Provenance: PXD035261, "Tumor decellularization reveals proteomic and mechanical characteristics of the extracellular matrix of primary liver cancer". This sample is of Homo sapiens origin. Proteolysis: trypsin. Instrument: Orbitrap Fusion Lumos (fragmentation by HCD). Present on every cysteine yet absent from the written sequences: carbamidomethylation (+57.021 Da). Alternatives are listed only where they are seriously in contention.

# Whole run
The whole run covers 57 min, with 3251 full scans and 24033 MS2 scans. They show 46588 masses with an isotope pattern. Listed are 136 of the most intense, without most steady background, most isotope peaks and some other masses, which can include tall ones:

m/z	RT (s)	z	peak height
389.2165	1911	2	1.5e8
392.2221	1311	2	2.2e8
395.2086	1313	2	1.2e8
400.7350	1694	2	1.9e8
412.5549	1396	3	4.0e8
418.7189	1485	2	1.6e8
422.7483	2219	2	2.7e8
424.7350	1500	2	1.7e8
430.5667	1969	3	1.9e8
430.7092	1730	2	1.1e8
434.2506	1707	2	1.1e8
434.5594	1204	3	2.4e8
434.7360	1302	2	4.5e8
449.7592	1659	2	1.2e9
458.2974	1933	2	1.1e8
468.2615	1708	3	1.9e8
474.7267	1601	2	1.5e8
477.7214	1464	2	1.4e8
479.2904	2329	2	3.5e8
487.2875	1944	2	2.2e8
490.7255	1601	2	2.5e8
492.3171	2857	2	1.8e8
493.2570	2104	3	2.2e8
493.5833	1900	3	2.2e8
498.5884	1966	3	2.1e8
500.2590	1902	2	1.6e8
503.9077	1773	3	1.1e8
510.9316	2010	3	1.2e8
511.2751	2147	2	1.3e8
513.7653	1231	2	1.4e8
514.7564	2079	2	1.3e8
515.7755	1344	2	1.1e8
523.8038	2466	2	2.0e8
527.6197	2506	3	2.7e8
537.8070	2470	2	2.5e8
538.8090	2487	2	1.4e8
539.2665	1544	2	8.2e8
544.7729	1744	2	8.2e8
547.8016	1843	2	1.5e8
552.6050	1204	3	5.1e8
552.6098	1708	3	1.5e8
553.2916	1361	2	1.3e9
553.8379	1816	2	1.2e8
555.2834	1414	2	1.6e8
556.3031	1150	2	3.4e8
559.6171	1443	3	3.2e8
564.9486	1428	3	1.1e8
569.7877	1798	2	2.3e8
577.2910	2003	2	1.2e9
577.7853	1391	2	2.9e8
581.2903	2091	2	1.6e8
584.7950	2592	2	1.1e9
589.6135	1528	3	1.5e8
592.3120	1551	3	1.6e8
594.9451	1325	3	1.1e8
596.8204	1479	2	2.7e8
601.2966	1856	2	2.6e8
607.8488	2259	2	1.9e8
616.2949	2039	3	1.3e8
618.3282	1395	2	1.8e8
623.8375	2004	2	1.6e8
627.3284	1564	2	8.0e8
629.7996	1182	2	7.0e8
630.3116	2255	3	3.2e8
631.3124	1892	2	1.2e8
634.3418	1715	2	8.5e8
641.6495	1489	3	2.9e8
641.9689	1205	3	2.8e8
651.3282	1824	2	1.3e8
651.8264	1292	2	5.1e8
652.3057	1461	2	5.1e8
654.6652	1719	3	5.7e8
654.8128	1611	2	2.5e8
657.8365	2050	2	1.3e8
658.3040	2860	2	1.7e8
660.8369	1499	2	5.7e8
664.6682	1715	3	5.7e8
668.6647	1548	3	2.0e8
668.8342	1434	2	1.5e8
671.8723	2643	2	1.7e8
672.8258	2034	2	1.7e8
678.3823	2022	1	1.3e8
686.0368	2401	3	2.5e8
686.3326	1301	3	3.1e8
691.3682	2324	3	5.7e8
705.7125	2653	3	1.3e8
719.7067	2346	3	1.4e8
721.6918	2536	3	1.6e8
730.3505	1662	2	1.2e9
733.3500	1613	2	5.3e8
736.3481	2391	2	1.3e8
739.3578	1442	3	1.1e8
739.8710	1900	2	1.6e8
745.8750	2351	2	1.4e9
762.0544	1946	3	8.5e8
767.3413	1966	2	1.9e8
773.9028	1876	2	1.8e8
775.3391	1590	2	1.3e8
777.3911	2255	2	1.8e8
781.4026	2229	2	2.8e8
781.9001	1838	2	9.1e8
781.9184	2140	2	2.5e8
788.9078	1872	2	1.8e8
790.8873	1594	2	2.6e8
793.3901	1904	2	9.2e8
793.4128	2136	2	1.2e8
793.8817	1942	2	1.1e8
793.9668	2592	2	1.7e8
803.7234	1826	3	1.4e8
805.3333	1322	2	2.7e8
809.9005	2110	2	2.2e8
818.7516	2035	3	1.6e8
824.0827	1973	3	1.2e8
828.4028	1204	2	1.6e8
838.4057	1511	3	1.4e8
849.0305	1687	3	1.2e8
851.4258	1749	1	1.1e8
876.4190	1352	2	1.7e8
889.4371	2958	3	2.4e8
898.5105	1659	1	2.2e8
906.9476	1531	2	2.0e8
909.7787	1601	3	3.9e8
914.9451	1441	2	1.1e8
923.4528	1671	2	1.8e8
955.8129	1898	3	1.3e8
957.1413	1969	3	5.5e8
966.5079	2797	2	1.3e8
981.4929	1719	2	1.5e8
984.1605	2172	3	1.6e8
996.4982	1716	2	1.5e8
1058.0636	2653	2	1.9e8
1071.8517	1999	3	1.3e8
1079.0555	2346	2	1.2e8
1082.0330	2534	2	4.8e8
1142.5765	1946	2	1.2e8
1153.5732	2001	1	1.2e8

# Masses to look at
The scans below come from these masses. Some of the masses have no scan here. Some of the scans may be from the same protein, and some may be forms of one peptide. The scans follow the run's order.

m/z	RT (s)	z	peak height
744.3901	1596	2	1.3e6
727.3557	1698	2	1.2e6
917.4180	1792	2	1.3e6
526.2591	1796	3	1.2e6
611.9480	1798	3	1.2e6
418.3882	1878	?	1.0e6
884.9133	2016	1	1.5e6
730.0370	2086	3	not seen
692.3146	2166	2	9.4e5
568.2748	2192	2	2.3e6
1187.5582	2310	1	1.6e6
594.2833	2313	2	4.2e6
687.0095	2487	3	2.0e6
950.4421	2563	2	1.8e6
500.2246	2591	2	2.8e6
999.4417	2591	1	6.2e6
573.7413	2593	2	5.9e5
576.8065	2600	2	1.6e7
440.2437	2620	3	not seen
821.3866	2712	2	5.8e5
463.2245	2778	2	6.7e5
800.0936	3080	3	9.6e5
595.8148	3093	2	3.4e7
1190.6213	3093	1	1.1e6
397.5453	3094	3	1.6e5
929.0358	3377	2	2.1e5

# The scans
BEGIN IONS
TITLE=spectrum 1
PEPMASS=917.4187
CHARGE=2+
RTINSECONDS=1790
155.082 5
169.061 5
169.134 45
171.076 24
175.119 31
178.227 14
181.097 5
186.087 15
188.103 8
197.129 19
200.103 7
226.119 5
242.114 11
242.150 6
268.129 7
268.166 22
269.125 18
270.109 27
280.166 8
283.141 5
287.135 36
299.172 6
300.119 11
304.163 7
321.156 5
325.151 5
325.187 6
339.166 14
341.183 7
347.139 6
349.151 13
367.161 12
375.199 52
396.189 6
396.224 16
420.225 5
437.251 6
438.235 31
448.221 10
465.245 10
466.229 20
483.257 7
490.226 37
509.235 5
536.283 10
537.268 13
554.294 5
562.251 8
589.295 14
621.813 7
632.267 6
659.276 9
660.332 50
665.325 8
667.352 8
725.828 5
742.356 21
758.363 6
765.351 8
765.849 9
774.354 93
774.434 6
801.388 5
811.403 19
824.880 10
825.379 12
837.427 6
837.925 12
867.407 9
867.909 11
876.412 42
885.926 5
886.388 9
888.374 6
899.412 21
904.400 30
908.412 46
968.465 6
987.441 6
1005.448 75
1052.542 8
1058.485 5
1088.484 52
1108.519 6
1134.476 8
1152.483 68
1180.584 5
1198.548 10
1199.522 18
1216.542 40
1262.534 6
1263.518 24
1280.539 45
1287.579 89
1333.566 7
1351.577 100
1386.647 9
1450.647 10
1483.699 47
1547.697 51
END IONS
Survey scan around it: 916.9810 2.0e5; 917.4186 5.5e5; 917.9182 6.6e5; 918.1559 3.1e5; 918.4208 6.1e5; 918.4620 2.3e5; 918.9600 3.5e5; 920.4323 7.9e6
Ranking:
1) QGTPVAQM[+15.9949]TEDAVDAER, almost certain, 99%
Marked peaks: 1351.577 y_12+, 774.354 y_14++, 1287.579 y_12-CH4SO+, 1005.448 y_9+, 1152.483 y_10+, 375.199 y_3+, 1088.484 y_10-CH4SO+, 1547.697 y_14+, 660.332 y_6+, 1483.699 y_14-CH4SO+, 908.412 precursor-H2O++, 1280.539 y_11+, 169.134 internal PV-CO, 1216.542 y_11-CH4SO+, 490.226 y_4+, 287.135 b_3+, 175.119 y_1+, 904.400 y_8+, 270.109 b_3-NH3+, 1263.518 y_11-NH3+, 268.166 internal PVA, 742.356 y_14-CH4SO++, 466.229 b_5-NH3+, 197.129 internal PV, 269.125 b_3-H2O+, 396.224 internal PVAQ, 186.087 b_2+, 589.295 y_5+, 537.268 b_6-NH3+, 367.161 b_4-NH3+, 825.379 y_15++ M+1, 824.880 y_15++, 1450.647 y_13+, 465.245 b_5-H2O+, 536.283 b_6-H2O+, 886.388 y_8-H2O+, 765.849 y_14-H2O++ M+1, 1386.647 y_13-CH4SO+, 765.351 y_14-H2O++, 1134.476 y_10-H2O+, 665.325 b_7-NH3+, 200.103 internal AQ, 304.163 y_2+, 483.257 b_5+, 1333.566 y_12-H2O+, 987.441 y_9-H2O+, 1262.534 y_11-H2O+, 299.172 internal VAQ, 347.139 internal AQM[+15.9949], 632.267 y_11-NH3++, 725.828 y_13++, 554.294 b_6+, 169.061 b_2-NH3+

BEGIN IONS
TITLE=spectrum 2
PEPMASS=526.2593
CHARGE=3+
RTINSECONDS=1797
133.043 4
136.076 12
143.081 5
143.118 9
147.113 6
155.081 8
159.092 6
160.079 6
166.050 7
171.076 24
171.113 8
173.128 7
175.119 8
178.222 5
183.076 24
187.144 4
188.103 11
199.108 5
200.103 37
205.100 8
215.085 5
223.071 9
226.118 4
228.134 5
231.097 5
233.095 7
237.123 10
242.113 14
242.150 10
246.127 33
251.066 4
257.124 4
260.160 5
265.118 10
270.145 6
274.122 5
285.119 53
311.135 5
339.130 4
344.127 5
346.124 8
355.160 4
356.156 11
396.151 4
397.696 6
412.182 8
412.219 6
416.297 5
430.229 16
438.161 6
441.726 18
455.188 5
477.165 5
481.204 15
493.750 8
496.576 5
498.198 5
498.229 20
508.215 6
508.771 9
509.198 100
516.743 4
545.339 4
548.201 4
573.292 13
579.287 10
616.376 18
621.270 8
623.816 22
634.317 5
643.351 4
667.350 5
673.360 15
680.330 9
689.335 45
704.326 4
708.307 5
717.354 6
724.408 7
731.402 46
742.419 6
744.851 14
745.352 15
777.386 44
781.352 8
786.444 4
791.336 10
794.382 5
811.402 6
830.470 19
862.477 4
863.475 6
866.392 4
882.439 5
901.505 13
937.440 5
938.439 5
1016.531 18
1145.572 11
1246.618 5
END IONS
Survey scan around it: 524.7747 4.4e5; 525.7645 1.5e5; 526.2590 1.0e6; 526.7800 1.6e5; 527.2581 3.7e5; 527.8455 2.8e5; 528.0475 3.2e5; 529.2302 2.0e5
Ranking:
1) AQMTEDAVDAERLK, almost certain, 99%
Marked peaks: 731.402 y_6+, 689.335 y_12++, 200.103 b_2+, 183.076 b_2-NH3+, 623.816 y_11++, 830.470 y_7+, 1016.531 y_9+, 616.376 y_5+, 745.352 y_13-NH3++ M+1, 744.851 y_13-NH3++, 573.292 y_10++, 901.505 y_8+, 1145.572 y_10+, 680.330 y_12-H2O++, 508.771 y_9++, 346.124 internal TED, 147.113 y_1+, 416.297 y_3+, 1246.618 y_11+, 477.165 internal MTED, 545.339 y_4+

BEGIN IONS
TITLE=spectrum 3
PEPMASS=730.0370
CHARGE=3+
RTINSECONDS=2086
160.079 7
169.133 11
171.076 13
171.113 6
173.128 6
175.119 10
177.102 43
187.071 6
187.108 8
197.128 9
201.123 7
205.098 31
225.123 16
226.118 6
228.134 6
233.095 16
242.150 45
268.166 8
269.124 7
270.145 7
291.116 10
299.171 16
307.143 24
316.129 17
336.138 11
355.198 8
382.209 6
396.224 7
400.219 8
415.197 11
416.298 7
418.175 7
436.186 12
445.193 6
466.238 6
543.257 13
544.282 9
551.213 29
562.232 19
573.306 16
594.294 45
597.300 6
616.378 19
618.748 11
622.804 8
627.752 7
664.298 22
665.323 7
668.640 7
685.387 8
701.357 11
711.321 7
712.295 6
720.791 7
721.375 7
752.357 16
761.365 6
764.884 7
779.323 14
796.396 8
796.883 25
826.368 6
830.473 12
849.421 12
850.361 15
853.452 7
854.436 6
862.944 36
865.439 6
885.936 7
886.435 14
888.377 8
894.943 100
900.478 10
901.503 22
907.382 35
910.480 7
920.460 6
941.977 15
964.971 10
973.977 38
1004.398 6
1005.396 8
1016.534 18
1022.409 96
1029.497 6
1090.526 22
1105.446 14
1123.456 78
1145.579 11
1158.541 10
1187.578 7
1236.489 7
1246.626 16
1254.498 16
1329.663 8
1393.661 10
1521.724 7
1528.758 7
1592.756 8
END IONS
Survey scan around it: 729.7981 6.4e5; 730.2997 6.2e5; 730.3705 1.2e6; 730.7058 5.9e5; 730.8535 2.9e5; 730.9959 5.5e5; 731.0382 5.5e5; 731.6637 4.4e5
Compared with scan 2, the neutral mass is about 611.33 Da heavier. Recurring here: scan 2's y_3+, y_5+, y_7+, y_8+, y_9+, y_10+ and y_11+.
Ranking:
1) LQGTPVAQM[+15.9949]TEDAVDAERLK, almost certain, 99%
Marked peaks: 894.943 y_16++, 242.150 b_2+, 973.977 y_18++, 862.944 y_16-CH4SO++, 796.883 y_14++, 901.503 y_8+, 616.378 y_5+, 1016.534 y_9+, 1246.626 y_11+, 752.357 y_13-H2O++, 225.123 b_2-NH3+, 299.171 b_3+, 941.977 y_18-CH4SO++, 886.435 y_16-NH3++, 543.257 internal PVAQM[+15.9949], 830.473 y_7+, 1145.579 y_10+, 1393.661 y_12+, 355.198 internal GTPV, 1592.756 y_14+, 400.219 b_4+, 268.166 internal PVA, 1329.663 y_12-CH4SO+, 1521.724 y_13+, 416.298 y_3+, 764.884 y_14-CH4SO++, 396.224 internal PVAQ, 885.936 y_16-H2O++, 1528.758 y_14-CH4SO+, 1029.497 y_19-NH3++, 382.209 b_4-H2O+, 761.365 y_13++

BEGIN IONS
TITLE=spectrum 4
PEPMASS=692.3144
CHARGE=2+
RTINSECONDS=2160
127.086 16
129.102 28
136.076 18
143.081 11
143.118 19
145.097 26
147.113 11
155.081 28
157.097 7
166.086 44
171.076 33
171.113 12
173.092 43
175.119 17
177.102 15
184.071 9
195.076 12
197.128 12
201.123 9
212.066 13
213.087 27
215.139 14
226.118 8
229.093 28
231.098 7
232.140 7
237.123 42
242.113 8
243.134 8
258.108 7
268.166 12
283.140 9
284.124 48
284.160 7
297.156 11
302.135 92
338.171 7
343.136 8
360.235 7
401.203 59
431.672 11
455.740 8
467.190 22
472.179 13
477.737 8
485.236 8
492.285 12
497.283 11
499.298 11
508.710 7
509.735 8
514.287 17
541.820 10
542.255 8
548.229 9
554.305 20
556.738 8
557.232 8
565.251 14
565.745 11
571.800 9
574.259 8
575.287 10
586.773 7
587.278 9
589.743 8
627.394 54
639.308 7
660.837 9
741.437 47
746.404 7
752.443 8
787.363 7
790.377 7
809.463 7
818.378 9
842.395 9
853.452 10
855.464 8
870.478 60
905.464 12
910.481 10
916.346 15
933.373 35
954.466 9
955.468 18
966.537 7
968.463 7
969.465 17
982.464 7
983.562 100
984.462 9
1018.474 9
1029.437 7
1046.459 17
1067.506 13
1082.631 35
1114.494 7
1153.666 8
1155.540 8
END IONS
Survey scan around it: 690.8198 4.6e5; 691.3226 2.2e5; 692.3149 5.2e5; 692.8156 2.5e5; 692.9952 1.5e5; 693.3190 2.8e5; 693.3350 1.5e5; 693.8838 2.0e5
Ranking:
1) NNNEKDM[+15.9949]ALTAF, almost certain, 99%
Marked peaks: 166.086 y_1+, 237.123 y_2+, 933.373 b_8+, 229.093 b_2+, 467.190 b_8++, 1046.459 b_9+, 916.346 b_8-NH3+, 565.251 b_10-H2O++, 472.179 b_4+, 212.066 b_2-NH3+, 431.672 b_7++, 565.745 b_10-NH3++, 1155.540 y_10+, 343.136 b_3+, 574.259 b_10++, 982.464 b_9-CH4SO+, 1029.437 b_9-NH3+, 338.171 y_3+

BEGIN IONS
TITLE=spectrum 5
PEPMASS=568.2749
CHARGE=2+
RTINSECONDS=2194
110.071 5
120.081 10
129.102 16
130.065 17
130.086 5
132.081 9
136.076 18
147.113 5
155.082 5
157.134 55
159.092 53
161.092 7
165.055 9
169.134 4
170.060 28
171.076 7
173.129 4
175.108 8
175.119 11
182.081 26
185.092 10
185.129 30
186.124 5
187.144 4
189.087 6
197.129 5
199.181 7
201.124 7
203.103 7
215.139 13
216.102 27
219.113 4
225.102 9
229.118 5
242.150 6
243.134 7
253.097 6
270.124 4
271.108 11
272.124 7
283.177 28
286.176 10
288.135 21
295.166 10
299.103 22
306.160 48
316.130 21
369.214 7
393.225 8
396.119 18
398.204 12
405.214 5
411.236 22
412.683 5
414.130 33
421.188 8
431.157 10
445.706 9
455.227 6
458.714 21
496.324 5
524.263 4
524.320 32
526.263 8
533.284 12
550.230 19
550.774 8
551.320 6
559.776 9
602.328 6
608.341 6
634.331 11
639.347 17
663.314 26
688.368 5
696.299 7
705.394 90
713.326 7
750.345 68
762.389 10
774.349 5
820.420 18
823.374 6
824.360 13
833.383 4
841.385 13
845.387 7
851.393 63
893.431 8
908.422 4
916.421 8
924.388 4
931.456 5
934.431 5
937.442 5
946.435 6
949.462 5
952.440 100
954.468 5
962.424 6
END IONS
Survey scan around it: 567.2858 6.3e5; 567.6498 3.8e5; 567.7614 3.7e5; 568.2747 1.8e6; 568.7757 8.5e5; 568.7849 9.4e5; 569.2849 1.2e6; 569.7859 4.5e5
Ranking:
1) WEDPGKQLY, almost certain, 99%
Marked peaks: 705.394 y_6+, 159.092 immonium W, 524.320 internal PGKQL, 283.177 internal PGK, 182.081 y_1+, 411.236 internal PGKQ, 316.130 b_2+, 288.135 a_2+, 136.076 immonium Y, 820.420 y_7+, 841.385 b_7+, 824.360 b_7-NH3+, 398.204 internal DPGK, 431.157 b_3+, 295.166 y_2+, 713.326 b_6+, 696.299 b_6-NH3+, 608.341 y_5+, 823.374 b_7-H2O+, 551.320 y_4+, 949.462 y_8+, 688.368 y_6-NH3+, 954.468 b_8+, 931.456 y_8-H2O+, 405.214 y_3-H2O+, 412.683 b_7-NH3++, 937.442 b_8-NH3+

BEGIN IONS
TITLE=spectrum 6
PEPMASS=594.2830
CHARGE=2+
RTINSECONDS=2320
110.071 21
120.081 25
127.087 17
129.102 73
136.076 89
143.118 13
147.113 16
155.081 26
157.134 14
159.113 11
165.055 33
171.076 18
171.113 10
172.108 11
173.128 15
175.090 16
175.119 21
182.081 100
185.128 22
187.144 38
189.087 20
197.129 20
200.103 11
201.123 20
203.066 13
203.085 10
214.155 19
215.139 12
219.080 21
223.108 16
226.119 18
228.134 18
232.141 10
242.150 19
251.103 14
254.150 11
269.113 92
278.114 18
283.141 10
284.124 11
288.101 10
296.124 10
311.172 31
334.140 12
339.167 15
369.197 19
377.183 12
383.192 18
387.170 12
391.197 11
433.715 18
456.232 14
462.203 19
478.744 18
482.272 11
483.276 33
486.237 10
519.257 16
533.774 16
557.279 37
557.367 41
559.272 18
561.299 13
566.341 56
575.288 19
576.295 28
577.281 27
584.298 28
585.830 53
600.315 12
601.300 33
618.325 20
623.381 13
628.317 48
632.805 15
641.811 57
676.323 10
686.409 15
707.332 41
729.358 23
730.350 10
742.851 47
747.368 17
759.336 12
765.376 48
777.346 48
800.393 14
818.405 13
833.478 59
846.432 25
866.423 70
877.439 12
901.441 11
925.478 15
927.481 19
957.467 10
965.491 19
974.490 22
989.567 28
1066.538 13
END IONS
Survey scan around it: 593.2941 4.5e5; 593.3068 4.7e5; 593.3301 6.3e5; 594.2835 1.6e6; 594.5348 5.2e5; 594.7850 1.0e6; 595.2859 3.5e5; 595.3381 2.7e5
Ranking:
1) QLYNVEATSY, almost certain, 99%
Marked peaks: 182.081 y_1+, 269.113 y_2+, 136.076 immonium Y, 601.300 b_5-NH3+, 729.358 b_6-H2O+, 618.325 b_5+, 242.150 b_2+, 214.155 a_2+, 747.368 b_6+, 519.257 b_4+, 800.393 b_7-H2O+, 251.103 y_2-H2O+, 818.405 b_7+, 377.183 internal YNV, 600.315 b_5-H2O+, 901.441 b_8-H2O+, 391.197 internal LYN

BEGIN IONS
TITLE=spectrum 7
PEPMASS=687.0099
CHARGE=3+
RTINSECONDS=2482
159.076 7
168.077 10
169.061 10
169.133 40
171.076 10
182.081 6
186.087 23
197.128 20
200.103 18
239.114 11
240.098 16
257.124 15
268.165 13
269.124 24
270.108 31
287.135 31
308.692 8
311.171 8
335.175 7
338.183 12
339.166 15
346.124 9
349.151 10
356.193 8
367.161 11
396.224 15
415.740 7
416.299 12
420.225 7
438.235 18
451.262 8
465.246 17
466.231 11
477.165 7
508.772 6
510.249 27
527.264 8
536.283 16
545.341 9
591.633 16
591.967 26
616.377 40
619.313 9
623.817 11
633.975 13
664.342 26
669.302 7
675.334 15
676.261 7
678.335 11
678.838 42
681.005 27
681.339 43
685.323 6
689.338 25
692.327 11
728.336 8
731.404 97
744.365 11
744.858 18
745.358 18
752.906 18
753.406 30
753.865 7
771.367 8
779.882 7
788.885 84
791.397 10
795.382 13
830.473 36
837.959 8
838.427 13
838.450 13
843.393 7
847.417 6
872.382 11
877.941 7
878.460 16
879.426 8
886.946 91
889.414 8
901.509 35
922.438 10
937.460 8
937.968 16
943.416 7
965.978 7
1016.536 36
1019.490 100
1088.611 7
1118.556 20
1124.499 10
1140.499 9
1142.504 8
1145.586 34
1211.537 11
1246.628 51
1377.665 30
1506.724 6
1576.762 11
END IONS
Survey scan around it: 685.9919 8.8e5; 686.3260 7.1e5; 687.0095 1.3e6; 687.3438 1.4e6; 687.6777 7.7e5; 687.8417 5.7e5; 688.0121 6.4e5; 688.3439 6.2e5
Relative to scan 2, the neutral mass is about 482.25 Da heavier. Recurring here: scan 2's y_7+, y_8+, y_9+, y_9++, y_10+, y_11+, y_11++ and y_12++.
Ranking:
1) QGTPVAQMTEDAVDAERLK, almost certain, 99%
Marked peaks: 731.404 y_6+, 886.946 y_16++, 788.885 y_14++, 1246.628 y_11+, 681.339 precursor-NH3+++, 616.377 y_5+, 169.133 internal PV-CO, 1016.536 y_9+, 830.473 y_7+, 901.509 y_8+, 1145.586 y_10+, 287.135 b_3+, 270.108 b_3-NH3+, 1377.665 y_12+, 681.005 precursor-H2O+++, 664.342 b_7-H2O+, 591.967 y_16+++ M+1, 689.338 y_12++, 269.124 b_3-H2O+, 186.087 b_2+, 197.128 internal PV, 745.358 y_13-NH3++ M+1, 744.858 y_13-NH3++, 200.103 internal AQ, 465.246 b_5-H2O+, 536.283 b_6-H2O+, 591.633 y_16+++, 396.224 internal PVAQ, 838.427 y_15++, 795.382 b_8-H2O+, 268.165 internal PVA, 416.299 y_3+, 1211.537 b_12-H2O+, 466.231 b_5-NH3+, 1576.762 y_14+, 623.817 y_11++, 367.161 b_4-NH3+, 744.365 y_13-H2O++, 169.061 b_2-NH3+, 168.077 b_2-H2O+, 1140.499 b_11-H2O+, 545.341 y_4+, 346.124 internal TED, 527.264 internal PVAQM, 451.262 y_8++, 308.692 y_5++, 415.740 y_7++, 877.941 y_16-H2O++, 477.165 internal MTED, 159.076 internal GT, 779.882 y_14-H2O++, 965.978 y_18++, 508.772 y_9++

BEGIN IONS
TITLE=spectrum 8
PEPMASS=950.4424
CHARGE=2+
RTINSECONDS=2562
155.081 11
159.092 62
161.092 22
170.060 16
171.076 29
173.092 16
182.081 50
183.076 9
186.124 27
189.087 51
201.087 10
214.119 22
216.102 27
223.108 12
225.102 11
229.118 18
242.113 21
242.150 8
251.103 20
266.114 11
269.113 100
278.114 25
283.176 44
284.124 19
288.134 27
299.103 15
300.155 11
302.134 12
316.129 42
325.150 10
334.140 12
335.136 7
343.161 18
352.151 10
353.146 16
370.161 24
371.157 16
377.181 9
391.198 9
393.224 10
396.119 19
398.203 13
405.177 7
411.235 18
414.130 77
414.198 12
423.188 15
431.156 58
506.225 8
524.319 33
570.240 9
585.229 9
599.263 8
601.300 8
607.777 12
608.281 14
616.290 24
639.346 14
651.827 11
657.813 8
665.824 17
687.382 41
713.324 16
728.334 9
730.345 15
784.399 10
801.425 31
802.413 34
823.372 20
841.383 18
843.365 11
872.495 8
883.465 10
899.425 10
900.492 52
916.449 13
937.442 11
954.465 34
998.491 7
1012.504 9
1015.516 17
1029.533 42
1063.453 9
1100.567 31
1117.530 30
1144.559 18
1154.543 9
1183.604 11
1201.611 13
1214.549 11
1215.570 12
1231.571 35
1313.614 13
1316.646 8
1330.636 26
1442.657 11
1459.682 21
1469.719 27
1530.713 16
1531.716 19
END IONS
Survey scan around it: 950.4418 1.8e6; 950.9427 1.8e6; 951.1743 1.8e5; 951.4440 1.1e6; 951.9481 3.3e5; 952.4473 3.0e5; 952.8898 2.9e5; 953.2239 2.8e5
Against scan 6, this peptide measures about 712.32 Da heavier. Shared peaks include that scan's y_1+ and y_2+. Shifted by that mass: scan 6's b_2+ to 954.465 (b_8+ here), b_4+ to 1231.571 (b_10+ here), b_5+ to 1330.636 (b_11+ here), b_6+ to 1459.682 (b_12+ here), b_7+ to 1530.713 (b_13+ here).
Ranking:
1) WEDPGKQLYNVEATSY, almost certain, 99%
Marked peaks: 269.113 y_2+, 159.092 immonium W, 431.156 b_3+, 182.081 y_1+, 283.176 internal PGK, 316.129 b_2+, 687.382 internal PGKQLY, 1231.571 b_10+, 954.465 b_8+, 524.319 internal PGKQL, 1117.530 b_9+, 288.134 a_2+, 1469.719 y_13+, 1330.636 b_11+, 616.290 b_10++, 370.161 y_3+, 1459.682 b_12+, 251.103 y_2-H2O+, 823.372 b_7-H2O+, 1531.716 b_13+ M+1, 284.124 internal EAT-H2O, 411.235 internal PGKQ, 343.161 internal NVE, 841.383 b_7+, 665.824 b_11++, 1530.713 b_13+, 713.324 b_6+, 423.188 y_4-H2O+, 730.345 b_12++, 608.281 b_10-NH3++ M+1, 1313.614 b_11-NH3+, 398.203 internal DPGK, 302.134 internal EAT, 607.777 b_10-NH3++, 414.198 internal NVEA, 300.155 internal VEA, 1214.549 b_10-NH3+, 937.442 b_8-NH3+, 1442.657 b_12-NH3+, 325.150 internal NVE-H2O, 352.151 y_3-H2O+, 570.240 y_5+, 391.198 internal LYN, 585.229 b_5+, 377.181 internal YNV, 506.225 internal YNVE

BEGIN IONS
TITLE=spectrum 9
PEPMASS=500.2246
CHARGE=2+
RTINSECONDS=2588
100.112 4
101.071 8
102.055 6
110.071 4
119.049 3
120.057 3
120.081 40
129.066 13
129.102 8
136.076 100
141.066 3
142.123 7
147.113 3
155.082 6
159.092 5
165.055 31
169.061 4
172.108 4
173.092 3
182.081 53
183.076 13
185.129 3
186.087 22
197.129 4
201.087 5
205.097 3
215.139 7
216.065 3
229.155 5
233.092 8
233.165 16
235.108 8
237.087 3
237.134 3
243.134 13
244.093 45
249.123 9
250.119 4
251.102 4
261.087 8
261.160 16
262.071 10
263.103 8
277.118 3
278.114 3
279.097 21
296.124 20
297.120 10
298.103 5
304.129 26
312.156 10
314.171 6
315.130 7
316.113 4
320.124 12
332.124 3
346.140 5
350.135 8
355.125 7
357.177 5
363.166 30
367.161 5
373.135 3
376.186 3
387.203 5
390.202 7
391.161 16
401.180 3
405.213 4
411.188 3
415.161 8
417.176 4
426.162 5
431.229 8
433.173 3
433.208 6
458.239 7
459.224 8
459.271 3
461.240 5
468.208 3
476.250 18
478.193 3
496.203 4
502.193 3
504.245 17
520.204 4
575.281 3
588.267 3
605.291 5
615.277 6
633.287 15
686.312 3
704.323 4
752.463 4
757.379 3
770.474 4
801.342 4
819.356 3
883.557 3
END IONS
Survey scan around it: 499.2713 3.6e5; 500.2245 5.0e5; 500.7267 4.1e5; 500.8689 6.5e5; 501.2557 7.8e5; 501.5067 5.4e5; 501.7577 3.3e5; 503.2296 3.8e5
Ranking:
1) AGDFLEANY, almost certain, 99%
Marked peaks: 136.076 immonium Y, 182.081 y_1+, 244.093 b_3+, 120.081 immonium F, 363.166 a_4+, 186.087 internal AN, 279.097 y_2-NH3+, 296.124 y_2+, 476.250 a_5+, 504.245 b_5+, 233.165 internal FL-CO, 391.161 b_4+, 261.160 internal FL, 633.287 b_6+, 183.076 internal EA-H2O, 129.066 b_2+, 243.134 internal LE, 320.124 internal GDF, 297.120 internal EAN-H2O, 350.135 y_3-NH3+, 235.108 internal DF-CO, 263.103 internal DF, 101.071 a_2+, 390.202 internal FLE, 215.139 internal LE-CO, 315.130 internal EAN, 433.208 internal GDFL, 314.171 internal LEA, 615.277 b_6-H2O+, 102.055 immonium E, 367.161 y_3+, 461.240 internal FLEA, 605.291 a_6+, 201.087 internal EA, 704.323 b_7+, 496.203 y_4+, 801.342 b_8-NH3+, 376.186 internal DFL, 278.114 y_2-H2O+, 173.092 internal EA-CO, 686.312 b_7-H2O+, 478.193 y_4-H2O+

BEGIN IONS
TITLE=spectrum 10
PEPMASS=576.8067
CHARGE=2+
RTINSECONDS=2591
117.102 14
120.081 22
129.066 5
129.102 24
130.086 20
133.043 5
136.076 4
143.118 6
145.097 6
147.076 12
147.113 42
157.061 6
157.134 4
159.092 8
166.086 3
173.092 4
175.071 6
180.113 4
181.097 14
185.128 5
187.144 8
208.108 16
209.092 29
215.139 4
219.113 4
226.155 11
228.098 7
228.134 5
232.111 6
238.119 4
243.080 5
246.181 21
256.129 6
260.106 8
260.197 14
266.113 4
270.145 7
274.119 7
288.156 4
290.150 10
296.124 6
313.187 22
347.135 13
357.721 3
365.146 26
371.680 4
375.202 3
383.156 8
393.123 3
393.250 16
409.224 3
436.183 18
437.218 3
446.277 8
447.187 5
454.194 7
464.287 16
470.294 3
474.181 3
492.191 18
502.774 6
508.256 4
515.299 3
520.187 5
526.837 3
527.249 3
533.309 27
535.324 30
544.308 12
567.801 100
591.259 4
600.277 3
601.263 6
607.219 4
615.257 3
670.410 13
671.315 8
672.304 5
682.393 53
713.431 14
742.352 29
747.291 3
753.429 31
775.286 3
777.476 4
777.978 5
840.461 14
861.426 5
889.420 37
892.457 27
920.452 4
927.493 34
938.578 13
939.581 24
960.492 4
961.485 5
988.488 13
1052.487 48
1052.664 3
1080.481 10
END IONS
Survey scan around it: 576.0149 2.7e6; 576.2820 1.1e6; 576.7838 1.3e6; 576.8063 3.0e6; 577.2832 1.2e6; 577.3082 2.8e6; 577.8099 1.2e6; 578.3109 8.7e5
Ranking:
1) QPSSAFAAFVK, almost certain, 99%
Marked peaks: 567.801 precursor-H2O++, 682.393 y_6+, 147.113 y_1+, 889.420 b_9-H2O+, 927.493 y_9+, 753.429 y_7+, 535.324 y_5+, 742.352 b_8-H2O+, 209.092 b_2-NH3+, 129.102 y_1-H2O+, 120.081 immonium F, 246.181 y_2+, 130.086 y_1-NH3+, 393.250 y_3+, 208.108 b_2-H2O+, 464.287 y_4+, 840.461 y_8+, 988.488 b_10-H2O+, 147.076 internal SS-CO, 290.150 internal AFA, 446.277 y_4-H2O+, 671.315 b_7-H2O+, 383.156 b_4-NH3+, 454.194 b_5-NH3+, 296.124 b_3-NH3+, 157.061 internal SS-H2O, 601.263 b_6-NH3+, 175.071 internal SS, 672.304 b_7-NH3+, 219.113 internal AF, 600.277 b_6-H2O+, 437.218 internal FAAF

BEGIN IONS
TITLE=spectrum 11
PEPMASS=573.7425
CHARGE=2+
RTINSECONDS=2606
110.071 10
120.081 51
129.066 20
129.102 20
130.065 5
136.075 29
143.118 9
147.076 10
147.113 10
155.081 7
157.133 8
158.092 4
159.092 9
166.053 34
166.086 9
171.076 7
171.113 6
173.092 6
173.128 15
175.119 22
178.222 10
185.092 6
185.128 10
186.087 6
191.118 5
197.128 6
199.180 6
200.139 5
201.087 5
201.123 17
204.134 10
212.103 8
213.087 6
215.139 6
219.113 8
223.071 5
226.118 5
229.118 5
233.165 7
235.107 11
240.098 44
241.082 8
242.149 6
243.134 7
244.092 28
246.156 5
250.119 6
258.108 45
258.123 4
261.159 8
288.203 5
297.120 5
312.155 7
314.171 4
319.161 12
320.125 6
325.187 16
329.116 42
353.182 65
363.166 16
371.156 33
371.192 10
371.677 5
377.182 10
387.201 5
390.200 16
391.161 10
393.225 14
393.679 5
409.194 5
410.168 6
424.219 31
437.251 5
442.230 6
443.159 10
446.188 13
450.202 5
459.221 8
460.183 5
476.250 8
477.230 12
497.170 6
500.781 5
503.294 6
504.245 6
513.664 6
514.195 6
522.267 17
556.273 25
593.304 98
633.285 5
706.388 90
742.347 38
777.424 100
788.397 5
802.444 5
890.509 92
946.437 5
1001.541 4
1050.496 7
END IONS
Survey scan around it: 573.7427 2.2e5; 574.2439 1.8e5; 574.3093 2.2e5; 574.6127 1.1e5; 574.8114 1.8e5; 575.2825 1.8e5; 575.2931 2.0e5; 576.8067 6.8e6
Relative to scan 9, the neutral mass is about 147.04 Da heavier. The peaks in common include scan 9's b_2+, b_3+, b_4+, b_5+ and b_6+. Shifted by that mass: scan 9's y_1+ to 329.116 (y_2+ here), y_2+ to 443.159 (y_3+ here), y_3+ to 514.195 (y_4+ here).
Ranking:
1) AGDFLEANYM[+15.9949], highly likely, 95%
Marked peaks: 120.081 immonium F, 329.116 y_2+, 166.053 y_1+, 136.075 immonium Y, 244.092 b_3+, 129.066 b_2+, 363.166 a_4+, 391.161 b_4+, 443.159 y_3+, 476.250 a_5+, 504.245 b_5+, 497.170 y_4-NH3+, 514.195 y_4+, 633.285 b_6+

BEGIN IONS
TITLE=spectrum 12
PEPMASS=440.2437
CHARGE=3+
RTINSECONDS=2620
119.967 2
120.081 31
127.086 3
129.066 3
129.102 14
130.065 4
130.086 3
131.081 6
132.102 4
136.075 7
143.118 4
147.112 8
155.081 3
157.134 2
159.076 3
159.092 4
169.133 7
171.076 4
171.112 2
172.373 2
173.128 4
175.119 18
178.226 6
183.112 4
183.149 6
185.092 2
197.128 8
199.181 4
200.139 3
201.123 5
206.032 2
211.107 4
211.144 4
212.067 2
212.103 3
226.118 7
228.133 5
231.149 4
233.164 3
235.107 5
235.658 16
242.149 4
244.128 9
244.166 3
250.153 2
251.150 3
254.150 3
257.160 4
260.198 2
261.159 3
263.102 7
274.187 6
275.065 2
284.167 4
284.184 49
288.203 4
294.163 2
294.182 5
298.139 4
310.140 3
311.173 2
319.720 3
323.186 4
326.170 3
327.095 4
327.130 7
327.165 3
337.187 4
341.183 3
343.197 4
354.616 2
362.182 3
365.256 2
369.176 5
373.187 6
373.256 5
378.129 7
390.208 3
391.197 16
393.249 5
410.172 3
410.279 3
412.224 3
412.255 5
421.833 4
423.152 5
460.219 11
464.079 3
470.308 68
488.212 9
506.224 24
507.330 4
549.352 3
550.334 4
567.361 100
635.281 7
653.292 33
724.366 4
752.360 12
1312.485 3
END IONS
Ranking:
1) KDFDFVPPVVR, almost certain, 99%
Marked peaks: 567.361 y_5+, 470.308 y_4+, 284.184 y_5++, 653.292 b_5+, 120.081 immonium F, 506.224 b_4+, 175.119 y_1+, 391.197 b_3+, 235.658 y_4++, 752.360 b_6+, 244.128 b_2+, 488.212 b_4-H2O+, 197.128 internal VP, 263.102 internal DF, 169.133 internal VP-CO, 226.118 b_2-H2O+, 635.281 b_5-H2O+, 378.129 internal DFD, 373.187 b_3-H2O+, 274.187 y_2+, 294.182 internal VPP, 393.249 internal VPPV, 235.107 internal DF-CO, 373.256 y_3+, 724.366 a_6+, 257.160 y_2-NH3+, 550.334 y_5-NH3+, 410.172 internal FDF

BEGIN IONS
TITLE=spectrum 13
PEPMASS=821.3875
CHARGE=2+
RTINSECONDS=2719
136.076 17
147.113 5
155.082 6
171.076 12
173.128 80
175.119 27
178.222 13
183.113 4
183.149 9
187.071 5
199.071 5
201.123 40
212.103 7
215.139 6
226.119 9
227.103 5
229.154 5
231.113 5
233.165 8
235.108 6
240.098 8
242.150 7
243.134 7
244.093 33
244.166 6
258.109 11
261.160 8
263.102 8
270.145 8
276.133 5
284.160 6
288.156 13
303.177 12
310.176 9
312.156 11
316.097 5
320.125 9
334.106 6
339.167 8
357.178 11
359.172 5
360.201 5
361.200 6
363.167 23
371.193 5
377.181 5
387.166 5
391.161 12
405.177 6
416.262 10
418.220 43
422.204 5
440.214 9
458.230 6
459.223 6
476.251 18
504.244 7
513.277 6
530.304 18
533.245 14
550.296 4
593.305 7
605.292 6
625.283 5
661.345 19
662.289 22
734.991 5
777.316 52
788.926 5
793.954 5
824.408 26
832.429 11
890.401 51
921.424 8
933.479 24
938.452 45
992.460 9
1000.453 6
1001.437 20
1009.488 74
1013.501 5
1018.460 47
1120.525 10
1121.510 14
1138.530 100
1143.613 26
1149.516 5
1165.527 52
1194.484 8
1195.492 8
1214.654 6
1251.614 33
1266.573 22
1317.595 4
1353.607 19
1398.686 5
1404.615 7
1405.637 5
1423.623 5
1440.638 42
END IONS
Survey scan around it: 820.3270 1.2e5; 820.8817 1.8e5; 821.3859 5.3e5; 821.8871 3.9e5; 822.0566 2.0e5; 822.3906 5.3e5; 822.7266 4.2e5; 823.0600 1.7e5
Against scan 9, this peptide measures about 642.33 Da heavier. Shared peaks include that scan's b_3+, b_4+ and b_5+. Shifted by that mass: scan 9's y_1+ to 824.408 (y_6+ here), y_2+ to 938.452 (y_7+ here), y_3+ to 1009.488 (y_8+ here), y_4+ to 1138.530 (y_9+ here).
Ranking:
1) AGDFLEANYMNLQR, almost certain, 99%
Marked peaks: 1138.530 y_9+, 1009.488 y_8+, 938.452 y_7+, 1251.614 y_10+, 244.093 b_3+, 175.119 y_1+, 824.408 y_6+, 363.167 a_4+, 661.345 y_5+, 476.251 a_5+, 530.304 y_4+, 136.076 immonium Y, 1121.510 y_9-NH3+, 303.177 y_2+, 391.161 b_4+, 416.262 y_3+, 1120.525 y_9-H2O+, 320.125 internal GDF, 992.460 y_8-NH3+, 921.424 y_7-NH3+, 504.244 b_5+, 513.277 y_4-NH3+, 1398.686 y_11+, 359.172 internal MNL

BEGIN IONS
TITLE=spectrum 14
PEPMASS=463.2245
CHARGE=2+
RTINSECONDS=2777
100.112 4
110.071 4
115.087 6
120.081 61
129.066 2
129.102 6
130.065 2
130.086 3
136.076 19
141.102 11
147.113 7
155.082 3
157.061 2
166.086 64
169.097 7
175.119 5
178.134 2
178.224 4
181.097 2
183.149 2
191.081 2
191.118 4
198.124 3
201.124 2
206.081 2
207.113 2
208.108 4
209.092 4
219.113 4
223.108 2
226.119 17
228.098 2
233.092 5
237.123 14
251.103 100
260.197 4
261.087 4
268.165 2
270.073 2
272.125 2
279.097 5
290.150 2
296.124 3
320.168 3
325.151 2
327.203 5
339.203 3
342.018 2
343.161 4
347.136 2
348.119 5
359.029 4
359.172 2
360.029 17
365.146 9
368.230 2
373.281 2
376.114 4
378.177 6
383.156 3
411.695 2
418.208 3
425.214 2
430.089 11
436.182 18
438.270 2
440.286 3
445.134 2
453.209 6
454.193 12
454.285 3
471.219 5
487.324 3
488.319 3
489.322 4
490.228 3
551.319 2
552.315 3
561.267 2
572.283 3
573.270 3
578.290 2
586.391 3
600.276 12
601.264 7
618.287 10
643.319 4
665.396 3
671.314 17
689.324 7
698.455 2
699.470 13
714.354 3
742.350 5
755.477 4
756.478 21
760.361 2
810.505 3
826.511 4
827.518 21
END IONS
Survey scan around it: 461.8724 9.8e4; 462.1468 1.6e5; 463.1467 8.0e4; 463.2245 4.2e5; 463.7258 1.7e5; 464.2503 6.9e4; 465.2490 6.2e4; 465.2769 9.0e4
Ranking:
1) QPSSAFAAF, almost certain, 99%
Marked peaks: 166.086 y_1+, 120.081 immonium F, 671.314 b_7-H2O+, 226.119 b_2+, 237.123 y_2+, 454.193 b_5-NH3+, 600.276 b_6-H2O+, 618.287 b_6+, 689.324 b_7+, 601.264 b_6-NH3+, 453.209 b_5-H2O+, 742.350 b_8-H2O+, 471.219 b_5+, 209.092 b_2-NH3+, 208.108 b_2-H2O+, 343.161 internal PSSA, 219.113 y_2-H2O+, 198.124 a_2+, 296.124 b_3-NH3+, 383.156 b_4-NH3+, 490.228 internal PSSAF, 561.267 internal PSSAFA, 272.125 internal PSS, 290.150 y_3-H2O+, 760.361 b_8+

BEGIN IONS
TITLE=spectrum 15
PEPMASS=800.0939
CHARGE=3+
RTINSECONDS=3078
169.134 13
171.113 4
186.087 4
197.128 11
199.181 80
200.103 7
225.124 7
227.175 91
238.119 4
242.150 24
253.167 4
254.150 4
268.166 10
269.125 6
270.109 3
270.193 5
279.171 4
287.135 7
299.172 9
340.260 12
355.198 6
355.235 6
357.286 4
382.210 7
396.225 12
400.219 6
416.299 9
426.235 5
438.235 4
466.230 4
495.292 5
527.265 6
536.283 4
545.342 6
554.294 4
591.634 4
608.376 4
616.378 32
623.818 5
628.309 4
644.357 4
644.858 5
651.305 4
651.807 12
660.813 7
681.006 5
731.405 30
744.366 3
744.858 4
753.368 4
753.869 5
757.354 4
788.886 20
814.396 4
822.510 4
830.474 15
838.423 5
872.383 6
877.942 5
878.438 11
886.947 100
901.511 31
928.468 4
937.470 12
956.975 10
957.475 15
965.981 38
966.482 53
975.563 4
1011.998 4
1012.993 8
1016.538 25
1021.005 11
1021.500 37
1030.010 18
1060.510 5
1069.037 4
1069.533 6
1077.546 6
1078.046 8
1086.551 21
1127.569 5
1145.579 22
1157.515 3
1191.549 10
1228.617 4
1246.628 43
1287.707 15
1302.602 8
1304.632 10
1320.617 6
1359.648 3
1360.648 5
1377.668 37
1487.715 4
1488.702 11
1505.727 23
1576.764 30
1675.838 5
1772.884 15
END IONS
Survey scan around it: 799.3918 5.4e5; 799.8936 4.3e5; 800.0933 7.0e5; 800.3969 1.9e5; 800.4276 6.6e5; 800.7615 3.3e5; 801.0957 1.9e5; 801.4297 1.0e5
Compared with scan 7, the neutral mass is about 339.25 Da heavier. The peaks in common include that scan's y_11+, y_11++, y_12+, y_14+, y_14++, y_15++, y_16++ and y_18++.
Ranking:
1) ILLQGTPVAQMTEDAVDAERLK, almost certain, 99%
Marked peaks: 886.947 y_16++, 227.175 b_2+, 199.181 a_2+, 966.482 y_18++ M+1, 1246.628 y_11+, 965.981 y_18++, 1021.500 y_19-NH3++, 1377.668 y_12+, 616.378 y_5+, 901.511 y_8+, 1576.764 y_14+, 731.405 y_6+, 1016.538 y_9+, 242.150 internal LQ, 1505.727 y_13+, 1145.579 y_10+, 1086.551 y_20++, 788.886 y_14++, 1030.010 y_19++, 1772.884 y_16+, 830.474 y_7+, 957.475 y_18-NH3++, 169.134 internal PV-CO, 937.470 y_17++, 340.260 b_3+, 396.225 internal PVAQ, 197.128 internal PV, 1488.702 y_13-NH3+, 1021.005 y_19-H2O++, 878.438 y_16-NH3++, 268.166 internal PVA, 956.975 y_18-H2O++, 299.172 internal LQG, 416.299 y_3+, 1078.046 y_20-NH3++, 287.135 internal QGT, 200.103 internal AQ, 355.235 internal LLQ, 400.219 internal LQGT, 355.198 internal GTPV, 527.265 internal PVAQM, 1077.546 y_20-H2O++, 545.342 y_4+, 269.125 internal QGT-H2O, 877.942 y_16-H2O++, 1127.569 y_10-H2O+, 753.869 y_13++ M+1, 1675.838 y_15+, 623.818 y_11++, 838.423 y_15++, 270.193 internal RL, 1360.648 y_12-NH3+, 186.087 internal QG, 1228.617 y_11-H2O+, 928.468 y_17-H2O++, 753.368 y_13++, 171.113 internal VA, 1487.715 y_13-H2O+, 608.376 b_6-H2O+, 822.510 b_8+, 628.309 internal PVAQMT, 744.858 y_13-NH3++, 744.366 y_13-H2O++, 1359.648 y_12-H2O+

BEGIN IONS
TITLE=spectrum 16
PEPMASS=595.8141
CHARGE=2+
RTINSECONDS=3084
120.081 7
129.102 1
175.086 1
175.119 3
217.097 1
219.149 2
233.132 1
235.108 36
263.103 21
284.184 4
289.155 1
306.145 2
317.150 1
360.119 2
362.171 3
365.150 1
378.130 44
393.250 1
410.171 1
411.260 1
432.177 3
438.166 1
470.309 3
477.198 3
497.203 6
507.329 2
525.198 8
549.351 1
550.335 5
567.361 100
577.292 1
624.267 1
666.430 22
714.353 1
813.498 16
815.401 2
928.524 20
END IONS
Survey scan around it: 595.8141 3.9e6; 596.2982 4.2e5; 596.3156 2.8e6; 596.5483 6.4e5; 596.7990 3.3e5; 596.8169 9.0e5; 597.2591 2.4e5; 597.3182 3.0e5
Against scan 12, this peptide measures about 128.10 Da lighter. Recurring here: that scan's y_1+, y_4+, y_5+ and y_5++. Shifted by that mass: scan 12's b_3+ to 263.103 (b_2+ here), b_4+ to 378.130 (b_3+ here), b_5+ to 525.198 (b_4+ here), b_6+ to 624.267 (b_5+ here).
Ranking:
1) DFDFVPPVVR, almost certain, 99%
Marked peaks: 567.361 y_5+, 378.130 b_3+, 235.108 a_2+, 666.430 y_6+, 263.103 b_2+, 928.524 y_8+, 813.498 y_7+, 525.198 b_4+, 120.081 immonium F, 497.203 a_4+, 550.335 y_5-NH3+, 284.184 y_5++, 175.119 y_1+, 470.309 y_4+, 362.171 internal DFV, 360.119 b_3-H2O+, 624.267 b_5+, 393.250 internal VPPV, 410.171 internal FDF

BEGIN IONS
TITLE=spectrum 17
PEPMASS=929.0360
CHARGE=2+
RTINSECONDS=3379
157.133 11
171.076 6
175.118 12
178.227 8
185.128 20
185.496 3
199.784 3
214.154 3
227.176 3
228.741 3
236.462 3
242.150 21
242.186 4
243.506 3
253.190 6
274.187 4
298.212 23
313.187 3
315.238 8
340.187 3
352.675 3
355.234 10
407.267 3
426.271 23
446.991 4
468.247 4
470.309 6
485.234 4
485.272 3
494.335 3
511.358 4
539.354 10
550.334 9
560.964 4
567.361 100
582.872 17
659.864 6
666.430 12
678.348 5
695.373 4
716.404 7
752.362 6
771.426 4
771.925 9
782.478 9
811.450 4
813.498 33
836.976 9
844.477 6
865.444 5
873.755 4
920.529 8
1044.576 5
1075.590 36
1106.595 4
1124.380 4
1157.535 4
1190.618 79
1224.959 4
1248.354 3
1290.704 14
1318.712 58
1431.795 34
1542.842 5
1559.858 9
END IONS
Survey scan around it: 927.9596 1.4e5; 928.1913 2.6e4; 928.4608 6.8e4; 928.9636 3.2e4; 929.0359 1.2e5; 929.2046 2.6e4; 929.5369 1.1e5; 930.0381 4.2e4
Compared with scan 12, the neutral mass is about 538.35 Da heavier. The peaks in common include that scan's y_1+, y_2+, y_4+ and y_5+. Moved by the same mass: scan 12's b_2+ to 782.478 (b_7+ here), b_4+ to 1044.576 (b_9+ here), b_6+ to 1290.704 (b_11+ here).
Ranking:
1) ALLQLKDFDFVPPVVR, almost certain, 99%
Marked peaks: 567.361 y_5+, 1190.618 y_10+, 1318.712 y_11+, 1075.590 y_9+, 1431.795 y_12+, 813.498 y_7+, 298.212 b_3+, 426.271 b_4+, 242.150 internal LQ, 185.128 b_2+, 1290.704 b_11+, 666.430 y_6+, 175.118 y_1+, 157.133 a_2+, 355.234 internal LLQ, 539.354 b_5+, 1559.858 y_13+, 836.976 y_14++, 782.478 b_7+, 550.334 y_5-NH3+, 771.925 y_13-NH3++, 920.529 precursor-NH3++, 716.404 y_12++, 470.309 y_4+, 659.864 y_11++, 1542.842 y_13-NH3+, 1044.576 b_9+, 511.358 a_5+, 771.426 y_13-H2O++, 242.186 internal LK, 274.187 y_2+, 227.176 internal LL, 485.272 internal QLKD, 214.154 internal LQ-CO

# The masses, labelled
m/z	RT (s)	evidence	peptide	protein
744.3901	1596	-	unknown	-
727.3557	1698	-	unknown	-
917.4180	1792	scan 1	QGTPVAQM[+15.9949]TEDAVDAER	C3
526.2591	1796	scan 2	AQMTEDAVDAERLK	C3
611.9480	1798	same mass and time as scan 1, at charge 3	QGTPVAQM[+15.9949]TEDAVDAER	C3
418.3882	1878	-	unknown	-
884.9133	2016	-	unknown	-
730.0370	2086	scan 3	LQGTPVAQM[+15.9949]TEDAVDAERLK	C3
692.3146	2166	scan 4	NNNEKDM[+15.9949]ALTAF	C3
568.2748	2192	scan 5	WEDPGKQLY	C3
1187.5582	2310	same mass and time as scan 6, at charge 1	QLYNVEATSY	C3
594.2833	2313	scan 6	QLYNVEATSY	C3
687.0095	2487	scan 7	QGTPVAQMTEDAVDAERLK	C3
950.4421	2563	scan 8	WEDPGKQLYNVEATSY	C3
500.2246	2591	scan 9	AGDFLEANY	C3
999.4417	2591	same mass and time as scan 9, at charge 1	AGDFLEANY	C3
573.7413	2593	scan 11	AGDFLEANYM[+15.9949]	C3
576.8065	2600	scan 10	QPSSAFAAFVK	C3
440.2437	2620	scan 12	KDFDFVPPVVR	C3
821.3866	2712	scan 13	AGDFLEANYMNLQR	C3
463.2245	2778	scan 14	QPSSAFAAF	C3
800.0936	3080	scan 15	ILLQGTPVAQMTEDAVDAERLK	C3
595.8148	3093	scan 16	DFDFVPPVVR	C3
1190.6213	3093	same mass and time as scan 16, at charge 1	DFDFVPPVVR	C3
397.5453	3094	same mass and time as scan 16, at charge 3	DFDFVPPVVR	C3
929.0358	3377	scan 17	ALLQLKDFDFVPPVVR	C3

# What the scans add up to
- Scans 1, 2, 3, 4, 5, 6, 7, 8, 9, 10, 11, 12, 13, 14, 15, 16 and 17: 17 peptides of Complement C3 (C3, P01024). These scans cover residues 980-1001, 1061-1071, 1135-1146, 1172-1185, 1220-1235 and 1239-1254 of its 1663 residues.